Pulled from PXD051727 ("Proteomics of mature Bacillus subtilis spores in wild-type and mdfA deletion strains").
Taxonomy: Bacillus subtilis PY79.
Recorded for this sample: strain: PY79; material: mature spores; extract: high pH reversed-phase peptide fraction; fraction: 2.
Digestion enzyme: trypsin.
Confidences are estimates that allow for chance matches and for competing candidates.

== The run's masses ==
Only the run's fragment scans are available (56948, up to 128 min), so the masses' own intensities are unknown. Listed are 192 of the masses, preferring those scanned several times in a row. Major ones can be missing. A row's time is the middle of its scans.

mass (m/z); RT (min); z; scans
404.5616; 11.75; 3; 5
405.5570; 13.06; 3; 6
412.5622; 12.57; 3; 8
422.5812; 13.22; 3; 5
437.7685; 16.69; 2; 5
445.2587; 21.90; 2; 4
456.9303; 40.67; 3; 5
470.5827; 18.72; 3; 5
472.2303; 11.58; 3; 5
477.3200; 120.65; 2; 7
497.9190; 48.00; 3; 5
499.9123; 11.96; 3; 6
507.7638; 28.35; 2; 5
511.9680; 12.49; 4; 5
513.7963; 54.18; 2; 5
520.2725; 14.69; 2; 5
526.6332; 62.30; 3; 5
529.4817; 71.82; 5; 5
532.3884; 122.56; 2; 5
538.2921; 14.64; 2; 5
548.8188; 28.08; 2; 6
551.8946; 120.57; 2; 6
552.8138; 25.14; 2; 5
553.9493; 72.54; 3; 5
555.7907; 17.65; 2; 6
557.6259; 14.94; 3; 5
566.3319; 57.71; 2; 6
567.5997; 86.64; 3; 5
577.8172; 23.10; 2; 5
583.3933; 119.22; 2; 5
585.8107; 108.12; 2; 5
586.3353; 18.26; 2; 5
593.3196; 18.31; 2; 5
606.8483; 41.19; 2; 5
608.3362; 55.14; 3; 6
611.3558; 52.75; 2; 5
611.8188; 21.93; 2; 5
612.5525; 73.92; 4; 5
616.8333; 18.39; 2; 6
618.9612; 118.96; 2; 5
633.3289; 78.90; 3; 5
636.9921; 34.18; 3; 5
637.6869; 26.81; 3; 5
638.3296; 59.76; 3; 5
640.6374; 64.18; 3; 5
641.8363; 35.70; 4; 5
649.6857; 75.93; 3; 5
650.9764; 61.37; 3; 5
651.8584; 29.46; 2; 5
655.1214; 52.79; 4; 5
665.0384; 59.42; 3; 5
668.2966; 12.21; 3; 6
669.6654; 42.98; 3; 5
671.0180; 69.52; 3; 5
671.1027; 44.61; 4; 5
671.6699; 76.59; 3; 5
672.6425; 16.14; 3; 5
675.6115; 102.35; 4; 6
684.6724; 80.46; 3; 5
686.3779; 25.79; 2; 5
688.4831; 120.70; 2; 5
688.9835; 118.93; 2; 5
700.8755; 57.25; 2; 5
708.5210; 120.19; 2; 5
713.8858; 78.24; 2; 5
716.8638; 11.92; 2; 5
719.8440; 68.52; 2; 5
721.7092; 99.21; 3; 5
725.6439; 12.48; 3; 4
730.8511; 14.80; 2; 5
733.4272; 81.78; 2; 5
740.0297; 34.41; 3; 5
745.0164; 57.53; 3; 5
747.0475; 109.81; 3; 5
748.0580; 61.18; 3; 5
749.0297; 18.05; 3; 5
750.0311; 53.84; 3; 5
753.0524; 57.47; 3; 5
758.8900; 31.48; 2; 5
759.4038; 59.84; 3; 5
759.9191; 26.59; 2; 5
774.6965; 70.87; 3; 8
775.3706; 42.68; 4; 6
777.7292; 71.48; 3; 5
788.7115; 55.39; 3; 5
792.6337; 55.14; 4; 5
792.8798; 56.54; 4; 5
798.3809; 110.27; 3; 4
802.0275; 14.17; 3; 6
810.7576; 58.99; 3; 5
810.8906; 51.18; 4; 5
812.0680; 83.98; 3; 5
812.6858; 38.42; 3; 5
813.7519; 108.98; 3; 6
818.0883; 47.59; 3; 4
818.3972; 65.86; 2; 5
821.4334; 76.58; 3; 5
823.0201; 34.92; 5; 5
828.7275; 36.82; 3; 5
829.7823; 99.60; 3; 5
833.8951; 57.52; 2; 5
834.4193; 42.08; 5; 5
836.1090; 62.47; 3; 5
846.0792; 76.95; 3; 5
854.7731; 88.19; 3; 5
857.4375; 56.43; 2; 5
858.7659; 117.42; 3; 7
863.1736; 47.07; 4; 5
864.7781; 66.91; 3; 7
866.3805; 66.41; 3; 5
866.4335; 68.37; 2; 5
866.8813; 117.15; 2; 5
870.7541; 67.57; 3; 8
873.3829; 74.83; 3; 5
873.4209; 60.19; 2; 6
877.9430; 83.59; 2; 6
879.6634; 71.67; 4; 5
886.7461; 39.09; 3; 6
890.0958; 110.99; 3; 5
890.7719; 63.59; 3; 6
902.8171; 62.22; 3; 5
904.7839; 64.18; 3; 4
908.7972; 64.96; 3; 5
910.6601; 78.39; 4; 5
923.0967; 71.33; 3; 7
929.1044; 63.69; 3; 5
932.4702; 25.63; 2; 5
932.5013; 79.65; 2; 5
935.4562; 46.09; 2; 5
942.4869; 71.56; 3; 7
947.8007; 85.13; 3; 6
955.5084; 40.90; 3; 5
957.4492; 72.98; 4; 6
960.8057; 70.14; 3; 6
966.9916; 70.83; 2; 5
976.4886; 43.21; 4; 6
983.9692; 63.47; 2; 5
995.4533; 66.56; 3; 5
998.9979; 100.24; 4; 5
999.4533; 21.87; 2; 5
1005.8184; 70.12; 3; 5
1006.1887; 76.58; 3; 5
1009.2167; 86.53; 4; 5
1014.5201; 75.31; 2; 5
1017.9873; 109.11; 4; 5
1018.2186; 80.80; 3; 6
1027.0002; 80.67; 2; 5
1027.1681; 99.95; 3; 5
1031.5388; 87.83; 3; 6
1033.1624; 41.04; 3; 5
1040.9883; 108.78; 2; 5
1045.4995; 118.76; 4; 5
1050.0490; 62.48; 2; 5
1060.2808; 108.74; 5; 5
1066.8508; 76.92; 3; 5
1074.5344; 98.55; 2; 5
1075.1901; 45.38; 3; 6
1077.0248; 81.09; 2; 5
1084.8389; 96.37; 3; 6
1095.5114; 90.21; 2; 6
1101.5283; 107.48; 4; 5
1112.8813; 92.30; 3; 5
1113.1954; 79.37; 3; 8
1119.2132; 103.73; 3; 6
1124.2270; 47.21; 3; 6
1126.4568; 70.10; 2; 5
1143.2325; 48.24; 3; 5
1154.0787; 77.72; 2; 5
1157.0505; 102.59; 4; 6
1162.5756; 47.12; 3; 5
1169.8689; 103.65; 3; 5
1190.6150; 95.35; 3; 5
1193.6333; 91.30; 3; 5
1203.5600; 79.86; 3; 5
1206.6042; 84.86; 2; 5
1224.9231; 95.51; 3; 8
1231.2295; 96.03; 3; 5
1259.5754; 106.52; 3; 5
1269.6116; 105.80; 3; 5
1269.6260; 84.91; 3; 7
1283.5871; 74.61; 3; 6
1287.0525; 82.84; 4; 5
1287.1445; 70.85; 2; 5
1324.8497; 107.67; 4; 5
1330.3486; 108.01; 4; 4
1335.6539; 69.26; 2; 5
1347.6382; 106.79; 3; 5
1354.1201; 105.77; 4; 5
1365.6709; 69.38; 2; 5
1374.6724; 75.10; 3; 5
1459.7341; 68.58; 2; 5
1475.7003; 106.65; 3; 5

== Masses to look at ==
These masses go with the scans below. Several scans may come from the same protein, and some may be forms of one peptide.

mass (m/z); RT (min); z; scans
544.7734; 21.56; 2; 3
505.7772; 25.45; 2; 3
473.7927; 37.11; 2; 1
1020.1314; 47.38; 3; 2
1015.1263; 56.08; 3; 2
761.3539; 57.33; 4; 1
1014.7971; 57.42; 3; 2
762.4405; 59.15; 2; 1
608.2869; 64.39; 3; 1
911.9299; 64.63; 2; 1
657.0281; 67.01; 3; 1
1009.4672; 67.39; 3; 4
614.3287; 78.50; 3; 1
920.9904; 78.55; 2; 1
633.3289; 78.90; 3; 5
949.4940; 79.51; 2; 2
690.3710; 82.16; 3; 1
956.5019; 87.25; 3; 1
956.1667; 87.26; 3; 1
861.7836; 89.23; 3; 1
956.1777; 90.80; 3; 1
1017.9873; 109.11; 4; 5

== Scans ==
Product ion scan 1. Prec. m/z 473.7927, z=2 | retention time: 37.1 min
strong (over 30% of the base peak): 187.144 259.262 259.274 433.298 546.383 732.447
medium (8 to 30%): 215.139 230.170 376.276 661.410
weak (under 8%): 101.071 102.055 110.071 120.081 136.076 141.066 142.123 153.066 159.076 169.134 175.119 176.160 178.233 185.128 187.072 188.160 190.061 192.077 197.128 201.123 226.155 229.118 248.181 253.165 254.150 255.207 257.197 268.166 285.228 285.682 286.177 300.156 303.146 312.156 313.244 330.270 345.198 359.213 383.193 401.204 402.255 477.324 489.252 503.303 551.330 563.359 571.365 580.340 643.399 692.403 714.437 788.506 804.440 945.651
Explained peaks: a2 (187.144) | y2 (433.298) | y5 (732.447) | y3 (546.383) | y1 (376.276) | cleaved tag (230.170) | y4 (661.410) | b2 (215.139) | int(LAD) (300.156) | int(DL-28) (201.123) | b4 (401.204) | b3 (286.177) | y5-18 (714.437) | int(AD) (187.072) | b2-18 (197.128) | int(LA) (185.128) | int(AD-28) (159.076) | y4-18 (643.399) | b4-18 (383.193) | b3-18 (268.166) | int(DL) (229.118)
Best hit: TLADLGK[TMT6plex]
Conf.: near certain, 98%
Source protein: AB hydrolase superfamily protein YisY (yisY, O06734)

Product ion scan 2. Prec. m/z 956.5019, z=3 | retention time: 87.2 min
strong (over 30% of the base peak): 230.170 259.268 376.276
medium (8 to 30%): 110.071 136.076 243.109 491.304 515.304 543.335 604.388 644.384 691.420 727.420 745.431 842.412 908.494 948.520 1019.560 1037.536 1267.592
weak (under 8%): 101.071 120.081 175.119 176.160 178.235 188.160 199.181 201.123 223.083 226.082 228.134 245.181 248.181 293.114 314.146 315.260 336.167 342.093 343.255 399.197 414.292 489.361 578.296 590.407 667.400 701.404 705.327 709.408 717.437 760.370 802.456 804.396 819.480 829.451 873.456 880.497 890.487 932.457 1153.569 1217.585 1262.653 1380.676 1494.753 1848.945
Explained peaks: y1 (376.276) | cleaved tag (230.170) | b9 (1267.592) | Y immonium (136.076) | b5 (745.431) | b7 (1037.536) | y2 (491.304) | y4 (691.420) | b6 (908.494) | b4 (644.384) | y6 (948.520) | b5-18 (727.420) | y3 (604.388) | y7 (1019.560) | int(NQ) (243.109) | b3 (543.335) | b1 (343.255) | y5-17 (802.456) | b14 (1848.945) | y5 (819.480) | b10 (1380.676) | a5 (717.437) | b2 (414.292) | b6-18 (890.487) | int(IN) (228.134) | a6 (880.497) | Q immonium (101.071) | int(YE) (293.114) | a1 (315.260) | int(SL) (201.123) | int(NQA) (314.146)
Best hit: [TMT6plex]-IAETTYEN[Deamidated]DILINQAEQSLDK[TMT6plex]
Conf.: very likely, 95%
Source protein: Uncharacterized protein YvbH (yvbH, O32245)

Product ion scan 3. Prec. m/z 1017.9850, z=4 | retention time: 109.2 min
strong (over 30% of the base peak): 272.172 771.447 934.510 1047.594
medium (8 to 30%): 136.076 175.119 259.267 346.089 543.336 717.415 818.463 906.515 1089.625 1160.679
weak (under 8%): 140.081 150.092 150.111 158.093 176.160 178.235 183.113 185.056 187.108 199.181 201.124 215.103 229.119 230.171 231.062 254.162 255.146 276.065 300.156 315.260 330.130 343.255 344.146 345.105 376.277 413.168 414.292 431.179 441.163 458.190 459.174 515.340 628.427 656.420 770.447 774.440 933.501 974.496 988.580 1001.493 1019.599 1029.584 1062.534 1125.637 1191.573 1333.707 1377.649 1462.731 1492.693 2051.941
Explained peaks: no assignments
Best hit: no peptide assigned

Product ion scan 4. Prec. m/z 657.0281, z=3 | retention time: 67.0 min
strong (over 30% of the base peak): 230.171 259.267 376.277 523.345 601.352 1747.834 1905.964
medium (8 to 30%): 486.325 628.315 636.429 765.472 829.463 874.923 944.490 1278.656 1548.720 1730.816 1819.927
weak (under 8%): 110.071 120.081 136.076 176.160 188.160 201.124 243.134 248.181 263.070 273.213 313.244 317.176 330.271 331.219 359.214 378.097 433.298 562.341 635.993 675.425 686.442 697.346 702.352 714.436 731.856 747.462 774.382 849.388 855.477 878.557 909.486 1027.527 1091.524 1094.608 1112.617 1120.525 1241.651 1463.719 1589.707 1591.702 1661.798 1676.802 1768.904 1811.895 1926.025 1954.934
Explained peaks: cleaved tag (230.171) | b3 (601.352) | y1 (376.277) | y2 (523.345) | y4 (765.472) | y3 (636.429) | b6 (944.490) | b2 (486.325) | b5 (829.463) | b7-64 (1027.527) | b4 (714.436) | y5 (878.557) | b7 (1091.524) | y4-18 (747.462) | F immonium (120.081) | int(DDM[Oxidation]) (378.097) | a1 (330.271) | a4 (686.442)
Best hit: K[TMT6plex]QDIDDM[Oxidation]IELFK[TMT6plex]
Conf.: near certain, 99%
Source protein: AB hydrolase superfamily protein YisY (yisY, O06734)

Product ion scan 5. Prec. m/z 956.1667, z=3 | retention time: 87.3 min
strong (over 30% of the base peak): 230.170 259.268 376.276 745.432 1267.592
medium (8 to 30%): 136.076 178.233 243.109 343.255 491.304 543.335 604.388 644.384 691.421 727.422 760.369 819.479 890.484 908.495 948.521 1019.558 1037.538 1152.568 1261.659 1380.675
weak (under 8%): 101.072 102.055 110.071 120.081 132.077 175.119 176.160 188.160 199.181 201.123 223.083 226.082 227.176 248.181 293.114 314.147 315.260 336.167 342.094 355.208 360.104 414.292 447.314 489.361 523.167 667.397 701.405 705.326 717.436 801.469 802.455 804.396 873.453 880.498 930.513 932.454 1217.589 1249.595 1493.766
Relative to scan 2, the neutral mass is about 1.01 Da lighter. Recurring here: scan 2's b7, y1, y2, y3, y4, y5, y6 and y7.
Explained peaks: y1 (376.276) | cleaved tag (230.170) | b5 (745.432) | b7 (1037.538) | y4 (691.421) | b6 (908.495) | y2 (491.304) | Y immonium (136.076) | y3 (604.388) | y6 (948.521) | b5-18 (727.422) | b3 (543.335) | b4 (644.384) | y7 (1019.558) | y5 (819.479) | b6-18 (890.484) | int(NQ) (243.109) | y9 (1261.659) | b1 (343.255) | b2 (414.292) | y5-17 (802.455) | y6-18 (930.513) | y5-18 (801.469) | a5 (717.436) | int(YE) (293.114) | int(IL-28) (199.181) | Q immonium (101.072) | int(NQA) (314.147) | a6 (880.498) | a1 (315.260) | int(SL) (201.123) | int(IL) (227.176) | E immonium (102.055)
Best hit: [TMT6plex]-IAETTYENDILINQAEQSLDK[TMT6plex]
Conf.: very likely, 90%
Source protein: Uncharacterized protein YvbH (yvbH, O32245)

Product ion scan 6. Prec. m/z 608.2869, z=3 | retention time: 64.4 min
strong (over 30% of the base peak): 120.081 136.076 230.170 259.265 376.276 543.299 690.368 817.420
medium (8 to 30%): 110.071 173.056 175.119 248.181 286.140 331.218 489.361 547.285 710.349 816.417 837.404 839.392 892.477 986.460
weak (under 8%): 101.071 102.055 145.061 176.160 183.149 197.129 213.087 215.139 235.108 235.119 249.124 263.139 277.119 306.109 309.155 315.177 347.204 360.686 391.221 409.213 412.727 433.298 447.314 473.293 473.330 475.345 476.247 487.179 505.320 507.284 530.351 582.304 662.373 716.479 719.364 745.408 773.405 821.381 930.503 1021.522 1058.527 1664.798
Explained peaks: cleaved tag (230.170) | b3 (543.299) | Y immonium (136.076) | b4 (690.368) | F immonium (120.081) | y6 (710.349) | y8 (986.460) | b5 (837.404) | y1 (175.119) | y5 (547.285) | y7 (839.392) | b1 (331.218) | b5-64 (773.405) | E immonium (102.055) | y4 (476.247) | y3 (347.204) | a4 (662.373) | y7-18 (821.381)
Best hit: [TMT6plex]-TPDFM[Oxidation]FEYAETAR
Conf.: near certain, 99%
Source protein: N5-carboxyaminoimidazole ribonucleotide mutase (purE, P12044)

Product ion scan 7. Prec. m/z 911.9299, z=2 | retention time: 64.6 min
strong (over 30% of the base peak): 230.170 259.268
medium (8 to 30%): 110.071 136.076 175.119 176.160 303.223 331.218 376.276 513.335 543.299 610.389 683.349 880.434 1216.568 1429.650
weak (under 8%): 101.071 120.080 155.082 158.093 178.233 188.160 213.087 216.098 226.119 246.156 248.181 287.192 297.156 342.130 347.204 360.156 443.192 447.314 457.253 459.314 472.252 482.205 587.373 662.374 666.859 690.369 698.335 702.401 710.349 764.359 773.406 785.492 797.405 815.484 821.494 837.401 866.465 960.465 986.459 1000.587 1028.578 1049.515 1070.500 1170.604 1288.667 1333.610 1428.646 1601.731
Same neutral mass as scan 6, at another charge and at about the same time. Shared peaks include that scan's b1, b3, b4, b5, y1, y3, y6 and y8.
Explained peaks: cleaved tag (230.170) | b1 (331.218) | Y immonium (136.076) | a1 (303.223) | y1 (175.119) | y12-64 isotope (1429.650) | b3 (543.299) | y10-64 (1216.568) | F immonium (120.080) | y12-64 (1428.646) | b4 (690.369) | b7-64 (1049.515) | a4 (662.374) | y3 (347.204) | y6 (710.349) | y8 (986.459) | b5-64 (773.406) | b5 (837.401) | y1-17 (158.093) | y2 (246.156)
Best hit: [TMT6plex]-TPDFM[Oxidation]FEYAETAR
Conf.: near certain, 99%
Source protein: N5-carboxyaminoimidazole ribonucleotide mutase (purE, P12044)

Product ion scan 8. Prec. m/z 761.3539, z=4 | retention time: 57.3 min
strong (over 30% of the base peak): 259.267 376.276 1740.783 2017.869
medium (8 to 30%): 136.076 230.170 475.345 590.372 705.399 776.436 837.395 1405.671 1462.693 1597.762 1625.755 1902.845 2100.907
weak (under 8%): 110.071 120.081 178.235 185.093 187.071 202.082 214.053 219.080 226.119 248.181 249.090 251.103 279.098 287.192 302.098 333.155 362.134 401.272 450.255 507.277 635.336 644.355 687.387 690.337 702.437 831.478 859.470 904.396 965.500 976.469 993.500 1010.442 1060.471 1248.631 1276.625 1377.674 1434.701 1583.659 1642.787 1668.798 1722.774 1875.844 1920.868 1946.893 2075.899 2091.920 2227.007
Explained peaks: b13 (1740.783) | y1 (376.276) | y2 (475.345) | b11 (1462.693) | Y immonium (136.076) | y4 (705.399) | a12 (1597.762) | y5 (776.436) | b10 (1405.671) | y3 (590.372) | cleaved tag (230.170) | b12 (1625.755) | b6 (837.395) | b7 (993.500) | b7-17 (976.469) | a10 (1377.674) | b13-18 (1722.774) | b9 (1276.625) | a9 (1248.631) | int(YD-28) (251.103) | a11 (1434.701) | b4 (635.336) | int(YD) (279.098) | a7 (965.500) | y6-64 (859.470) | b2 (450.255) | b1 (287.192) | b3 (507.277) | int(EG) (187.071) | int(M[Oxidation]A) (219.080) | int(TM[Oxidation]) (249.090) | b16^2+ (1060.471) | int(ADD) (302.098) | y4-18 (687.387)
Best hit: [TMT6plex]-GYGQSDRPWEGYDYDTM[Oxidation]ADDVK[TMT6plex]
Conf.: near certain, 99%
Source protein: AB hydrolase superfamily protein YisY (yisY, O06734)

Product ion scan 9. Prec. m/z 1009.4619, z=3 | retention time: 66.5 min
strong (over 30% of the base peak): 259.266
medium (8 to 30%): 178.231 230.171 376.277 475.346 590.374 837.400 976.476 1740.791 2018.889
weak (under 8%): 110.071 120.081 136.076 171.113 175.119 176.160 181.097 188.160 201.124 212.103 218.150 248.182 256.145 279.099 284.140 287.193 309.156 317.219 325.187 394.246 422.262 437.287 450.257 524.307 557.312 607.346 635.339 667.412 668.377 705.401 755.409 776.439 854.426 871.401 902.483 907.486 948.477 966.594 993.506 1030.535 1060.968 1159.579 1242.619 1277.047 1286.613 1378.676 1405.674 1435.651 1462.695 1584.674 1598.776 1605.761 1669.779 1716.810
Relative to scan 8, the neutral mass is about 16.02 Da lighter. Recurring here: scan 8's b10, b11, b13, y1, y2, y3, y4 and y5.
Explained peaks: cleaved tag (230.171) | b13 (1740.791) | b15 (2018.889) | y1 (376.277) | y2 (475.346) | b6 (837.400) | y3 (590.374) | b7-17 (976.476) | Y immonium (136.076) | b1 (287.193) | b7 (993.506) | b4 (635.339) | y5 (776.439) | y9 (1286.613) | b2 (450.257) | y6 (907.486) | b10 (1405.674) | b11 (1462.695) | a2 (422.262) | a4 (607.346) | y4 (705.401)
Best hit: [TMT6plex]-GYGQSDRPWEGYDYDTMADDVK[TMT6plex]
Conf.: very likely, 90%
Source protein: AB hydrolase superfamily protein YisY (yisY, O06734)

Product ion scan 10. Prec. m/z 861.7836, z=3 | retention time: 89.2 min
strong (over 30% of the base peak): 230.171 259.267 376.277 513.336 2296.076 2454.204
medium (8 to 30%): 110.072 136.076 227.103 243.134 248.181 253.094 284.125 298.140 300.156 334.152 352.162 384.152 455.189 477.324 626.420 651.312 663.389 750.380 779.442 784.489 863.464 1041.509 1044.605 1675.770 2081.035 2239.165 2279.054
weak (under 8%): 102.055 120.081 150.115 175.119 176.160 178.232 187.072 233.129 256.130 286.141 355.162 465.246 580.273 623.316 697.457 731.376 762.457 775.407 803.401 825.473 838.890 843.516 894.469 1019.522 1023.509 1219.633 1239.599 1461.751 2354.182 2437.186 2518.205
Explained peaks: no assignments
Best hit: unassigned

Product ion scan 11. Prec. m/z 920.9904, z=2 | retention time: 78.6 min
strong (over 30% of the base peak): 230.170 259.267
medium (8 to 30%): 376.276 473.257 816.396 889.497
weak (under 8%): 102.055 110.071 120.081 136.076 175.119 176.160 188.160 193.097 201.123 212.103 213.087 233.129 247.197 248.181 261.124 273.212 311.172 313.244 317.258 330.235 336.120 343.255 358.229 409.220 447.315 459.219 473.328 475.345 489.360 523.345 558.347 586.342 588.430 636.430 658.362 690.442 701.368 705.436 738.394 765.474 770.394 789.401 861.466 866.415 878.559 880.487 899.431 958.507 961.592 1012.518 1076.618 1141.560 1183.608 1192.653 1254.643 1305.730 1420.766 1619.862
Relative to scan 4, the neutral mass is about 128.10 Da lighter. Recurring here: scan 4's y1, y2, y3, y4 and y5. Shifted by that mass: that scan's b2 to 358.229 (b1 here), b3 to 473.257 (b2 here), b4 to 586.342 (b3 here), b5 to 701.368 (b4 here), b6 to 816.396 (b5 here).
Explained peaks: cleaved tag (230.170) | y1 (376.276) | b2 (473.257) | b5 (816.396) | b4 (701.368) | y3 (636.430) | y2 (523.345) | b1 (358.229) | b8-64 (1141.560) | b6-64 (899.431) | y4 (765.474) | y6-64 (961.592) | F immonium (120.081) | b3 (586.342) | a1 (330.235) | b7-64 (1012.518) | y7-64 (1076.618) | y5 (878.559) | b9-64 (1254.643) | E immonium (102.055) | a3 (558.347)
Best hit: [TMT6plex]-QDIDDM[Oxidation]IELFK[TMT6plex]
Conf.: near certain, 99%
Source protein: AB hydrolase superfamily protein YisY (yisY, O06734)

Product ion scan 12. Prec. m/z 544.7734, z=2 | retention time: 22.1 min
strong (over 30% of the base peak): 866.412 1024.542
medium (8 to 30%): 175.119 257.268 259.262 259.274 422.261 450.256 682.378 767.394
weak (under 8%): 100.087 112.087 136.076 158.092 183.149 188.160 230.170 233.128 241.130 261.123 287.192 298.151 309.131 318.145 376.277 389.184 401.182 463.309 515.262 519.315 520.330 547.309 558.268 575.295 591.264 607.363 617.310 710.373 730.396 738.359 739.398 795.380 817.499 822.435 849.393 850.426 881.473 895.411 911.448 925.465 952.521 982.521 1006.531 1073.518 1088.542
Explained peaks: b2 (450.256) | a2 (422.261) | b5 (767.394) | a4 (682.378) | y1 (175.119) | y5-64 (575.295) | b4 (710.373) | cleaved tag (230.170) | b1 (287.192) | b3 (547.309) | y1-17 (158.092) | parent (1088.542) | b6-64 (850.426) | y6-64 (738.359) | int(PYG) (318.145) | Y immonium (136.076) | R-17 immonium (112.087) | a3 (519.315) | a5 (739.398)
Best hit: [TMT6plex]-GYPYGM[Oxidation]R
Conf.: near certain, 99%
Source protein: AB hydrolase superfamily protein YisY (yisY, O06734)

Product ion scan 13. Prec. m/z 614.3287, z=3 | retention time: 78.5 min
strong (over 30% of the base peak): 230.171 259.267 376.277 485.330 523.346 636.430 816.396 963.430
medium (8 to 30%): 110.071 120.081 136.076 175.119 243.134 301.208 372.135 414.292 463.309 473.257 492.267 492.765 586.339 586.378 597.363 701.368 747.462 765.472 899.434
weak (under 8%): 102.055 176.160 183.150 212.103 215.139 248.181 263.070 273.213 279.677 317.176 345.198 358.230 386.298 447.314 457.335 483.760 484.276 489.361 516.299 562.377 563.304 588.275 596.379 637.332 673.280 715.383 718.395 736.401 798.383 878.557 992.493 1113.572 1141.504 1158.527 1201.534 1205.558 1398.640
The same neutral mass as scan 11, in a different charge state and at about the same time. The peaks in common include that scan's b3, b4, b5, y1, y2, y3, y4 and y5.
Explained peaks: b5 (816.396) | y2 (523.346) | y1 (376.277) | b6 (963.430) | cleaved tag (230.171) | y3 (636.430) | y4 (765.472) | b4 (701.368) | b2 (473.257) | b6-64 (899.434) | b3 (586.339) | F immonium (120.081) | int(IE) (243.134) | y4-18 (747.462) | int(IE-28) (215.139) | E immonium (102.055) | b1 (358.230) | y5 (878.557) | b8 (1205.558) | b5-18 (798.383) | int(DM[Oxidation]) (263.070)
Best hit: [TMT6plex]-QDIDDM[Oxidation]IELFK[TMT6plex]
Conf.: near certain, 99%
Source protein: AB hydrolase superfamily protein YisY (yisY, O06734)

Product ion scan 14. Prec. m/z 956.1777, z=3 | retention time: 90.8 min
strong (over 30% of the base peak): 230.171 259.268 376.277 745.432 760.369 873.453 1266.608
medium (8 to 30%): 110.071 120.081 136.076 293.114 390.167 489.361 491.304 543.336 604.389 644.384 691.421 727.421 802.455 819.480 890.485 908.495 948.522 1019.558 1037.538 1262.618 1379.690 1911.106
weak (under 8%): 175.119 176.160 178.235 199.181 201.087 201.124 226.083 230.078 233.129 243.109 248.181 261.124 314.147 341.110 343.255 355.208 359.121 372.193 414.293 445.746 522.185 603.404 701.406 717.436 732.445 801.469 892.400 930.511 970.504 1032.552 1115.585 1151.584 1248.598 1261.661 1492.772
The same precursor as scan 5, but 4 min later. The peaks in common include that scan's y1, y2, y3, y4, y5, y6, y7 and y9.
Explained peaks: b9 (1266.608) | y1 (376.277) | cleaved tag (230.171) | b5 (745.432) | b7 (1037.538) | b6 (908.495) | Y immonium (136.076) | y4 (691.421) | b5-18 (727.421) | y2 (491.304) | y6 (948.522) | b4 (644.384) | y7 (1019.558) | b3 (543.336) | y5 (819.480) | b10 (1379.690) | y3 (604.389) | b6-18 (890.485) | y5-17 (802.455) | int(YE) (293.114) | int(NQ) (243.109) | y9 (1261.661) | b1 (343.255) | b8 (1151.584) | b11 (1492.772) | b9-18 (1248.598) | y5-18 (801.469) | int(YEND) (522.185) | b2 (414.293) | a5 (717.436) | int(END) (359.121) | y6-18 (930.511) | int(END-18) (341.110) | int(SL) (201.124) | int(ND) (230.078) | int(NQA) (314.147) | int(AE) (201.087)
Best hit: [TMT6plex]-IAETTYENDILINQAEQSLDK[TMT6plex]
Conf.: near certain, 99%
Source protein: Uncharacterized protein YvbH (yvbH, O32245)

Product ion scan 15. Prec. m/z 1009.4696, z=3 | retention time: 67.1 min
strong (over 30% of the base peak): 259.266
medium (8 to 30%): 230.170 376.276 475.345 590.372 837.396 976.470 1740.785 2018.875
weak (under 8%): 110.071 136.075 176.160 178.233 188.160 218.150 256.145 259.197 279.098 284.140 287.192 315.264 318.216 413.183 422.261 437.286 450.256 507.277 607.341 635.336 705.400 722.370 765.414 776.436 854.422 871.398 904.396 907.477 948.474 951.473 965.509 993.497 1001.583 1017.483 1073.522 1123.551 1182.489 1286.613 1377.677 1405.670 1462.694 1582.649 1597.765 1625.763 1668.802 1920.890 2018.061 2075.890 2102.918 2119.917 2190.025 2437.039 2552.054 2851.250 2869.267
The same precursor as scan 9. The peaks in common include that scan's b15, y1, y2, y3, y4, y5, y6 and y9.
Explained peaks: cleaved tag (230.170) | b15 (2018.875) | b13 (1740.785) | y2 (475.345) | y1 (376.276) | b6 (837.396) | y3 (590.372) | b7-17 (976.470) | y5 (776.436) | Y immonium (136.075) | b20 (2552.054) | b7 (993.497) | b4 (635.336) | b1 (287.192) | y4 (705.400) | a10 (1377.677) | b2 (450.256) | b10 (1405.670) | a2 (422.261) | b19 (2437.039) | b16 (2119.917) | y6 (907.477) | a12 (1597.765) | b3 (507.277) | int(PW) (284.140) | a4 (607.341) | int(PW-28) (256.145) | b11 (1462.694) | y9 (1286.613) | b5 (722.370) | int(PWE) (413.183) | b8-17 (1073.522) | y8 (1123.551) | a1 (259.197) | int(YD) (279.098) | b12 (1625.763)
Best hit: [TMT6plex]-GYGQSDRPWEGYDYDTMADDVK[TMT6plex]
Conf.: near certain, 99%
Source protein: AB hydrolase superfamily protein YisY (yisY, O06734)

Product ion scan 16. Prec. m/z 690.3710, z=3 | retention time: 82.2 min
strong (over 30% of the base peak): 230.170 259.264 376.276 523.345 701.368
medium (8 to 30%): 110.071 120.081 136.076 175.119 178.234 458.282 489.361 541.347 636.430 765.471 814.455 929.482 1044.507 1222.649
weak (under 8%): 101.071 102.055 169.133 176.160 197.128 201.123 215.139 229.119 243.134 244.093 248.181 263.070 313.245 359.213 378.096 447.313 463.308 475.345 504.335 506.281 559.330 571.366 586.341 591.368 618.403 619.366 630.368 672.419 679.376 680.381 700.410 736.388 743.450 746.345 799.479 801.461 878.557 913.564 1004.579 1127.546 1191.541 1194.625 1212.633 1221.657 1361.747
Relative to scan 4, the neutral mass is about 100.03 Da heavier. The peaks in common include that scan's y1, y2, y3, y4 and y5. Shifted by that mass: that scan's b2 to 586.341, b3 to 701.368, b4 to 814.455, b5 to 929.482, b6 to 1044.507.
Explained peaks: y1 (376.276) | b3 (701.368) | cleaved tag (230.170) | y2 (523.345) | b6 (1044.507) | y3 (636.430) | b1 (458.282) | F immonium (120.081) | y4 (765.471) | b4 (814.455) | b5 (929.482) | b2 (586.341) | b7 (1191.541) | y5 (878.557) | b7-64 (1127.546) | int(DI-28) (201.123) | int(IE-28) (215.139) | E immonium (102.055) | int(DDM[Oxidation]) (378.096) | int(QD) (244.093) | Q immonium (101.071) | int(IE) (243.134) | int(DI) (229.119) | int(DM[Oxidation]) (263.070)
Best hit: [TMT6plex]-K[Succinyl]QDIDDM[Oxidation]IELFK[TMT6plex]
Conf.: very likely, 90%
Source protein: AB hydrolase superfamily protein YisY (yisY, O06734)

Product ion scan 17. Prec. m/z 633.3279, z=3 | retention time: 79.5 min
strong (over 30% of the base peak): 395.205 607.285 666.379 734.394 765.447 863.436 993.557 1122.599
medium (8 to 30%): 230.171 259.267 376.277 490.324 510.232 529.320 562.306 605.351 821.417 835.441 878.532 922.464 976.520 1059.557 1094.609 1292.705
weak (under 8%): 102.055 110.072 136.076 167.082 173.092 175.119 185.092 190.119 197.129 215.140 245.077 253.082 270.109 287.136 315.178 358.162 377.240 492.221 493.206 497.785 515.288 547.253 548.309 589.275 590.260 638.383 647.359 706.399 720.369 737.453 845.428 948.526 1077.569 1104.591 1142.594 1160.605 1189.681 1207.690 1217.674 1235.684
Explained peaks: b5 (863.436) | y5 (607.285) | b4 (734.394) | y3 (395.205) | b3 (605.351) | y4 (510.232) | a5 (835.441) | b6 (976.520) | y8 (922.464) | cleaved tag (230.171) | b7-18 (1059.557) | y7 (821.417) | b2 (490.324) | b8-18 (1160.605) | b1 (377.240) | y1 (175.119) | Y immonium (136.076) | a4 (706.399) | E immonium (102.055) | y5-17 (590.260) | y4-17 (493.206) | b7 (1077.569) | int(PN[Deamidated]G) (270.109) | int(IT-18) (197.129) | a6 (948.526) | int(IT) (215.140) | int(DE) (245.077) | y6 (720.369) | int(IDE) (358.162) | b5-18 (845.428) | y4-18 (492.221)
Best hit: [TMT6plex]-FIDEEITTLPN[Deamidated]GYR
Conf.: near certain, 99%
Source protein: Uncharacterized protein YwbC (ywbC, P39586)

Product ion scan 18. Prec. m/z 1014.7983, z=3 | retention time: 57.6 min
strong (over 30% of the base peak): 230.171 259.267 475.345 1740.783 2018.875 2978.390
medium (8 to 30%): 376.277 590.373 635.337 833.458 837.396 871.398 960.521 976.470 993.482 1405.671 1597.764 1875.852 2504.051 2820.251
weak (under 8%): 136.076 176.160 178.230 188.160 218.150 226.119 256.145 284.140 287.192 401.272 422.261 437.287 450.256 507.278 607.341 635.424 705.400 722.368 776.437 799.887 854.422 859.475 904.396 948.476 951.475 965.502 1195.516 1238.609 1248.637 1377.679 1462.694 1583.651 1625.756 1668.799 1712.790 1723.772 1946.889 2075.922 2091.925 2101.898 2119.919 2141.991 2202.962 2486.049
Same neutral mass as scan 8, at another charge and at about the same time. Shared peaks include scan 8's b11, b12, b13, y1, y2, y3, y4 and y5.
Explained peaks: b15 (2018.875) | b13 (1740.783) | y2 (475.345) | cleaved tag (230.171) | b6 (837.396) | y1 (376.277) | y3 (590.373) | b20-64 (2504.051) | b7-17 (976.470) | a12 (1597.764) | y7-64 (960.521) | b10 (1405.671) | b4 (635.337) | y5 (776.437) | b1 (287.192) | Y immonium (136.076) | a10 (1377.679) | a2 (422.261) | b2 (450.256) | y4 (705.400) | y16-64 (2141.991) | y6-64 (859.475) | b16 (2119.919) | y9-64 (1238.609) | a16 (2091.925) | b3 (507.278) | b5 (722.368) | int(PW) (284.140) | b12 (1625.756) | b17-64 (2202.962) | int(PW-28) (256.145) | b11 (1462.694) | b13-17 (1723.772) | b16-18 (2101.898) | a4 (607.341) | a13 (1712.790)
Best hit: [TMT6plex]-GYGQSDRPWEGYDYDTM[Oxidation]ADDVK[TMT6plex]
Conf.: near certain, 99%
Source protein: AB hydrolase superfamily protein YisY (yisY, O06734)

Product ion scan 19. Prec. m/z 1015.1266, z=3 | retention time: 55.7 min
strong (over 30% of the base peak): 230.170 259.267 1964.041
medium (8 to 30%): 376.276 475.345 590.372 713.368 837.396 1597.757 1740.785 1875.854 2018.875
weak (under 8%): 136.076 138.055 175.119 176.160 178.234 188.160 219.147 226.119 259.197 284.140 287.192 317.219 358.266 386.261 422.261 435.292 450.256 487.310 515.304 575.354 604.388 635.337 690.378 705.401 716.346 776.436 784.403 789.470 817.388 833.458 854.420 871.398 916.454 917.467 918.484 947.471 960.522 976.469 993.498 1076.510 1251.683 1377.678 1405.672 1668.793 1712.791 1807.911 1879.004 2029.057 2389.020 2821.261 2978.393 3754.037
Explained peaks: cleaved tag (230.170) | y2 (475.345) | y1 (376.276) | b15 (2018.875) | b13 (1740.785) | y3 (590.372) | b6 (837.396) | y4 (705.401) | b1 (287.192) | Y immonium (136.076) | b7-17 (976.469) | y1-18 (358.266) | b7 (993.498) | y5 (776.436) | b10 (1405.672) | b4 (635.337) | a10 (1377.678) | a2 (422.261) | b2 (450.256) | a13 (1712.791) | b19-64 (2389.020) | y7-64 (960.522) | a1 (259.197)
Best hit: [TMT6plex]-GYGQSDRPWEGYDYDTM[Oxidation]ADDVK[TMT6plex] picked at isotope +1
Conf.: long shot, 35%
Source protein: AB hydrolase superfamily protein YisY (yisY, O06734), if the peptide is right

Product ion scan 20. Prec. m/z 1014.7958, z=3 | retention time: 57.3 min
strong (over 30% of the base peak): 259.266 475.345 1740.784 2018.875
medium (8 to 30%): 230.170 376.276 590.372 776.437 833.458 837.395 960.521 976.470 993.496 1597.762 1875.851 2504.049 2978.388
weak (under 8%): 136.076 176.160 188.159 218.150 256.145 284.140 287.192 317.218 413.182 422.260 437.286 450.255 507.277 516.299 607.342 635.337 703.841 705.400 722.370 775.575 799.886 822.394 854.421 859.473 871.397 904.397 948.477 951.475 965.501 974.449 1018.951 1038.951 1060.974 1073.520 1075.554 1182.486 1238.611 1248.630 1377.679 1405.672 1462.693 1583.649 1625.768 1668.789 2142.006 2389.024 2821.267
Same precursor as scan 18 and at about the same time. Shared peaks include that scan's b12, b13, b15, y1, y2, y3, y4 and y5.
Explained peaks: b13 (1740.784) | b15 (2018.875) | y2 (475.345) | cleaved tag (230.170) | b6 (837.395) | y1 (376.276) | b7-17 (976.470) | y3 (590.372) | b20-64 (2504.049) | a12 (1597.762) | y5 (776.437) | b7 (993.496) | y7-64 (960.521) | b10 (1405.672) | y4 (705.400) | y16-64 (2142.006) | b1 (287.192) | b19-64 (2389.024) | Y immonium (136.076) | a2 (422.260) | y9-64 (1238.611) | b4 (635.337) | b2 (450.255) | a10 (1377.679) | y6-64 (859.473) | a7 (965.501) | b12 (1625.768) | int(PW) (284.140) | int(PW-28) (256.145) | b3 (507.277) | b5 (722.370) | int(PWE) (413.182) | b8-17 (1073.520) | a4 (607.342) | b11 (1462.693) | y8-64 (1075.554)
Best hit: [TMT6plex]-GYGQSDRPWEGYDYDTM[Oxidation]ADDVK[TMT6plex]
Conf.: near certain, 99%
Source protein: AB hydrolase superfamily protein YisY (yisY, O06734)

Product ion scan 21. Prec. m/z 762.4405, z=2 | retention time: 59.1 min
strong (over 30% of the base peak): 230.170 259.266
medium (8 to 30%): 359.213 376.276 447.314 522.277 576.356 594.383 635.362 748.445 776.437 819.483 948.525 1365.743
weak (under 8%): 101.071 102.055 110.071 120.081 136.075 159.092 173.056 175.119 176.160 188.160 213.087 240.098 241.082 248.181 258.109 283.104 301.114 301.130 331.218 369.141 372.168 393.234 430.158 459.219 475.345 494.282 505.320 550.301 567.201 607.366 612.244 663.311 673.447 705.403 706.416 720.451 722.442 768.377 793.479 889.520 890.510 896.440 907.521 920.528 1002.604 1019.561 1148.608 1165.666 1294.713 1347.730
Explained peaks: cleaved tag (230.170) | y1 (376.276) | b3 (635.362) | b2 (522.277) | b1 (359.213) | y5 (776.437) | b4 (748.445) | b6 (948.525) | b5 (819.483) | y3 (576.356) | a3 (607.366) | y6 (889.520) | y4 (705.403) | a1 (331.218) | Y immonium (136.075) | a2 (494.282) | y2 (505.320) | y8 (1165.666) | y7 (1002.604) | b7 (1019.561) | E immonium (102.055) | a4 (720.451) | b8 (1148.608) | a6 (920.528)
Best hit: [TMT6plex]-EYLIAEAEK[TMT6plex]
Conf.: near certain, 99%
Source protein: Putative pyruvate, phosphate dikinase regulatory protein (yqfL, P54470)

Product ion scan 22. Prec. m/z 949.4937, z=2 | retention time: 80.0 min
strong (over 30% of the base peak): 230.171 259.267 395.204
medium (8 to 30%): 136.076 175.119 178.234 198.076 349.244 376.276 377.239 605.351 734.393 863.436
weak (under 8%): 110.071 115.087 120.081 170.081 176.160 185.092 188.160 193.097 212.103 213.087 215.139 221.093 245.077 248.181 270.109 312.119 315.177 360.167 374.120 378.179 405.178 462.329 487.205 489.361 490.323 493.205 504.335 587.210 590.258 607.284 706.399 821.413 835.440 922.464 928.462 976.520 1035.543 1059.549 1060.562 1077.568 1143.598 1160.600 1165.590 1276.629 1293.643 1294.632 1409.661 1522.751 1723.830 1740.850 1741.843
Same neutral mass as scan 17, at another charge and at about the same time. Shared peaks include that scan's b5, b6, b7, y1, y3, y5, y7 and y8.
Explained peaks: y3 (395.204) | cleaved tag (230.171) | b5 (863.436) | b3 (605.351) | b1 (377.239) | y1 (175.119) | Y immonium (136.076) | a1 (349.244) | b4 (734.393) | b2 (490.323) | a5 (835.440) | y5 (607.284) | y5-17 (590.258) | int(PN[Deamidated]G) (270.109) | b6 (976.520) | int(GY-28) (193.097) | y8 (922.464) | b7 (1077.568) | a2 (462.329) | b8-18 (1160.600) | int(PN[Deamidated]) (213.087) | F immonium (120.081) | y9 (1035.543) | int(PN[Deamidated]-28) (185.092) | y3-17 (378.179) | y4-17 (493.205) | y11 (1293.643) | b7-18 (1059.549) | y7 (821.413) | int(IDEE) (487.205) | int(IT) (215.139) | int(DE) (245.077) | int(DEE) (374.120) | int(GY) (221.093) | a4 (706.399)
Best hit: [TMT6plex]-FIDEEITTLPN[Deamidated]GYR
Conf.: near certain, 99%
Source protein: Uncharacterized protein YwbC (ywbC, P39586)

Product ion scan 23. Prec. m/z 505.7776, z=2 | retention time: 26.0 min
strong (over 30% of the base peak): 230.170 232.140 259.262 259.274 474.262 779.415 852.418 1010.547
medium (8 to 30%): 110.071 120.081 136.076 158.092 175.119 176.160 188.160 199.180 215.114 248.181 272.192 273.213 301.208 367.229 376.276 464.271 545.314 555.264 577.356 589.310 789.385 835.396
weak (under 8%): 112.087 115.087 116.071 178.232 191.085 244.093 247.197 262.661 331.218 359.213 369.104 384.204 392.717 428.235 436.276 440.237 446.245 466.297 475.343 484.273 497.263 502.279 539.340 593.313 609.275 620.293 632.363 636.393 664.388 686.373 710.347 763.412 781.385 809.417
Explained peaks: cleaved tag (230.170) | y2 (232.140) | parent (1010.547) | b5 (779.415) | Y immonium (136.076) | b2 (464.271) | y1 (175.119) | b1 (301.208) | b3 (577.356) | y1-17 (158.092) | a1 (273.213) | y2-17 (215.114) | b4 (664.388) | a4 (636.393) | parent-17^2+ (497.263) | y6 (710.347) | a2 (436.276) | R-17 immonium (112.087)
Best hit: [TMT6plex]-AYLSDGR
Conf.: near certain, 99%
Source protein: Uncharacterized protein YxeQ (yxeQ, P54956)

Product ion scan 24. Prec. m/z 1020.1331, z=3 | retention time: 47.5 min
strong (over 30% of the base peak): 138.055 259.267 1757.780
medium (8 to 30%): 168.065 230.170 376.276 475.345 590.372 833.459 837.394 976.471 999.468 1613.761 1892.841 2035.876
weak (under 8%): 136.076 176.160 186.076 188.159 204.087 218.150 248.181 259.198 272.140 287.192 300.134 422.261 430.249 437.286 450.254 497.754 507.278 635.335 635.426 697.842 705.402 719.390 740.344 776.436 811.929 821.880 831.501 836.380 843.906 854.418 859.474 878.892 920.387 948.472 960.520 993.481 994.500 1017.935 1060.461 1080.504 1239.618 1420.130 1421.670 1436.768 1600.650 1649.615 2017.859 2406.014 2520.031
Against scan 8, this peptide measures about 15.99 Da heavier. Shared peaks include scan 8's b3, b4, b6, y1, y2, y3, y4 and y5. Shifted by that mass: scan 8's b10 to 1421.670.
Explained peaks: y2 (475.345) | cleaved tag (230.170) | y1 (376.276) | b6 (837.394) | y3 (590.372) | b7-17 (976.471) | b10 (1421.670) | y7-64 (960.520) | b4 (635.335) | y5 (776.436) | b1 (287.192) | b20-64 (2520.031) | b13^2+ (878.892) | a2 (422.261) | b2 (450.254) | Y immonium (136.076) | y6-64 (859.474) | b3 (507.278) | b15^2+ (1017.935) | y4 (705.402) | a1 (259.198)
Best hit: [TMT6plex]-GYGQSDRPW[Oxidation]EGYDYDTM[Oxidation]ADDVK[TMT6plex]
Conf.: likely, 70%
Other possibilities: [TMT6plex]-GYGQSDRP[Oxidation]WEGYDYDTM[Oxidation]ADDVK[TMT6plex] [long shot, 5%]
Localization is not certain.
Source protein: AB hydrolase superfamily protein YisY (yisY, O06734), if the peptide is right

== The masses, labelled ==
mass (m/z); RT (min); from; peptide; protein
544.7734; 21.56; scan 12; [TMT6plex]-GYPYGM[Oxidation]R; yisY
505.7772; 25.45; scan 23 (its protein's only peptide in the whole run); [TMT6plex]-AYLSDGR; yxeQ (rests on one peptide)
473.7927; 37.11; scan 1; TLADLGK[TMT6plex]; yisY
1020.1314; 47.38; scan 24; [TMT6plex]-GYGQSDRPW[Oxidation]EGYDYDTM[Oxidation]ADDVK[TMT6plex] (uncertain); yisY, if the peptide is right
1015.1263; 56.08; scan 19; [TMT6plex]-GYGQSDRPWEGYDYDTM[Oxidation]ADDVK[TMT6plex] picked at isotope +1 (only a guess); yisY, if the peptide is right
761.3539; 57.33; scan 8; [TMT6plex]-GYGQSDRPWEGYDYDTM[Oxidation]ADDVK[TMT6plex]; yisY
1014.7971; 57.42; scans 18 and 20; [TMT6plex]-GYGQSDRPWEGYDYDTM[Oxidation]ADDVK[TMT6plex]; yisY
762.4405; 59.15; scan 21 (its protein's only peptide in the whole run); [TMT6plex]-EYLIAEAEK[TMT6plex]; yqfL (rests on one peptide)
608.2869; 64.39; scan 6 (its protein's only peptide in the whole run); [TMT6plex]-TPDFM[Oxidation]FEYAETAR; purE (rests on one peptide)
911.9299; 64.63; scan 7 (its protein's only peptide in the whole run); [TMT6plex]-TPDFM[Oxidation]FEYAETAR; purE (rests on one peptide)
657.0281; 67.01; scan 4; K[TMT6plex]QDIDDM[Oxidation]IELFK[TMT6plex]; yisY
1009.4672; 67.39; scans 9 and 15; [TMT6plex]-GYGQSDRPWEGYDYDTMADDVK[TMT6plex]; yisY
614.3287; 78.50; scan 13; [TMT6plex]-QDIDDM[Oxidation]IELFK[TMT6plex]; yisY
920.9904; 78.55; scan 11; [TMT6plex]-QDIDDM[Oxidation]IELFK[TMT6plex]; yisY
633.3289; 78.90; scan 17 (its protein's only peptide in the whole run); [TMT6plex]-FIDEEITTLPN[Deamidated]GYR; ywbC (rests on one peptide)
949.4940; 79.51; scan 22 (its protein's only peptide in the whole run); [TMT6plex]-FIDEEITTLPN[Deamidated]GYR; ywbC (rests on one peptide)
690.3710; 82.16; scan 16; [TMT6plex]-K[Succinyl]QDIDDM[Oxidation]IELFK[TMT6plex]; yisY
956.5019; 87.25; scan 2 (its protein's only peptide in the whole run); [TMT6plex]-IAETTYEN[Deamidated]DILINQAEQSLDK[TMT6plex]; yvbH (rests on one peptide)
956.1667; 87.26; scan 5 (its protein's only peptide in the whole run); [TMT6plex]-IAETTYENDILINQAEQSLDK[TMT6plex]; yvbH (rests on one peptide)
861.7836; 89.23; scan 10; unassigned; -
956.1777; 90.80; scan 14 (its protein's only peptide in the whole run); [TMT6plex]-IAETTYENDILINQAEQSLDK[TMT6plex]; yvbH (rests on one peptide)
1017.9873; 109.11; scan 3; unassigned; -

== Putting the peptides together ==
- Scans 1, 4, 8, 9, 11, 12, 13, 15, 16, 18 and 20: 5 peptides of AB hydrolase superfamily protein YisY (yisY, O06734). These scans cover residues 58-79, 132-150 and 156-162 of its 268 residues. Scans 19 and 24 may belong here too.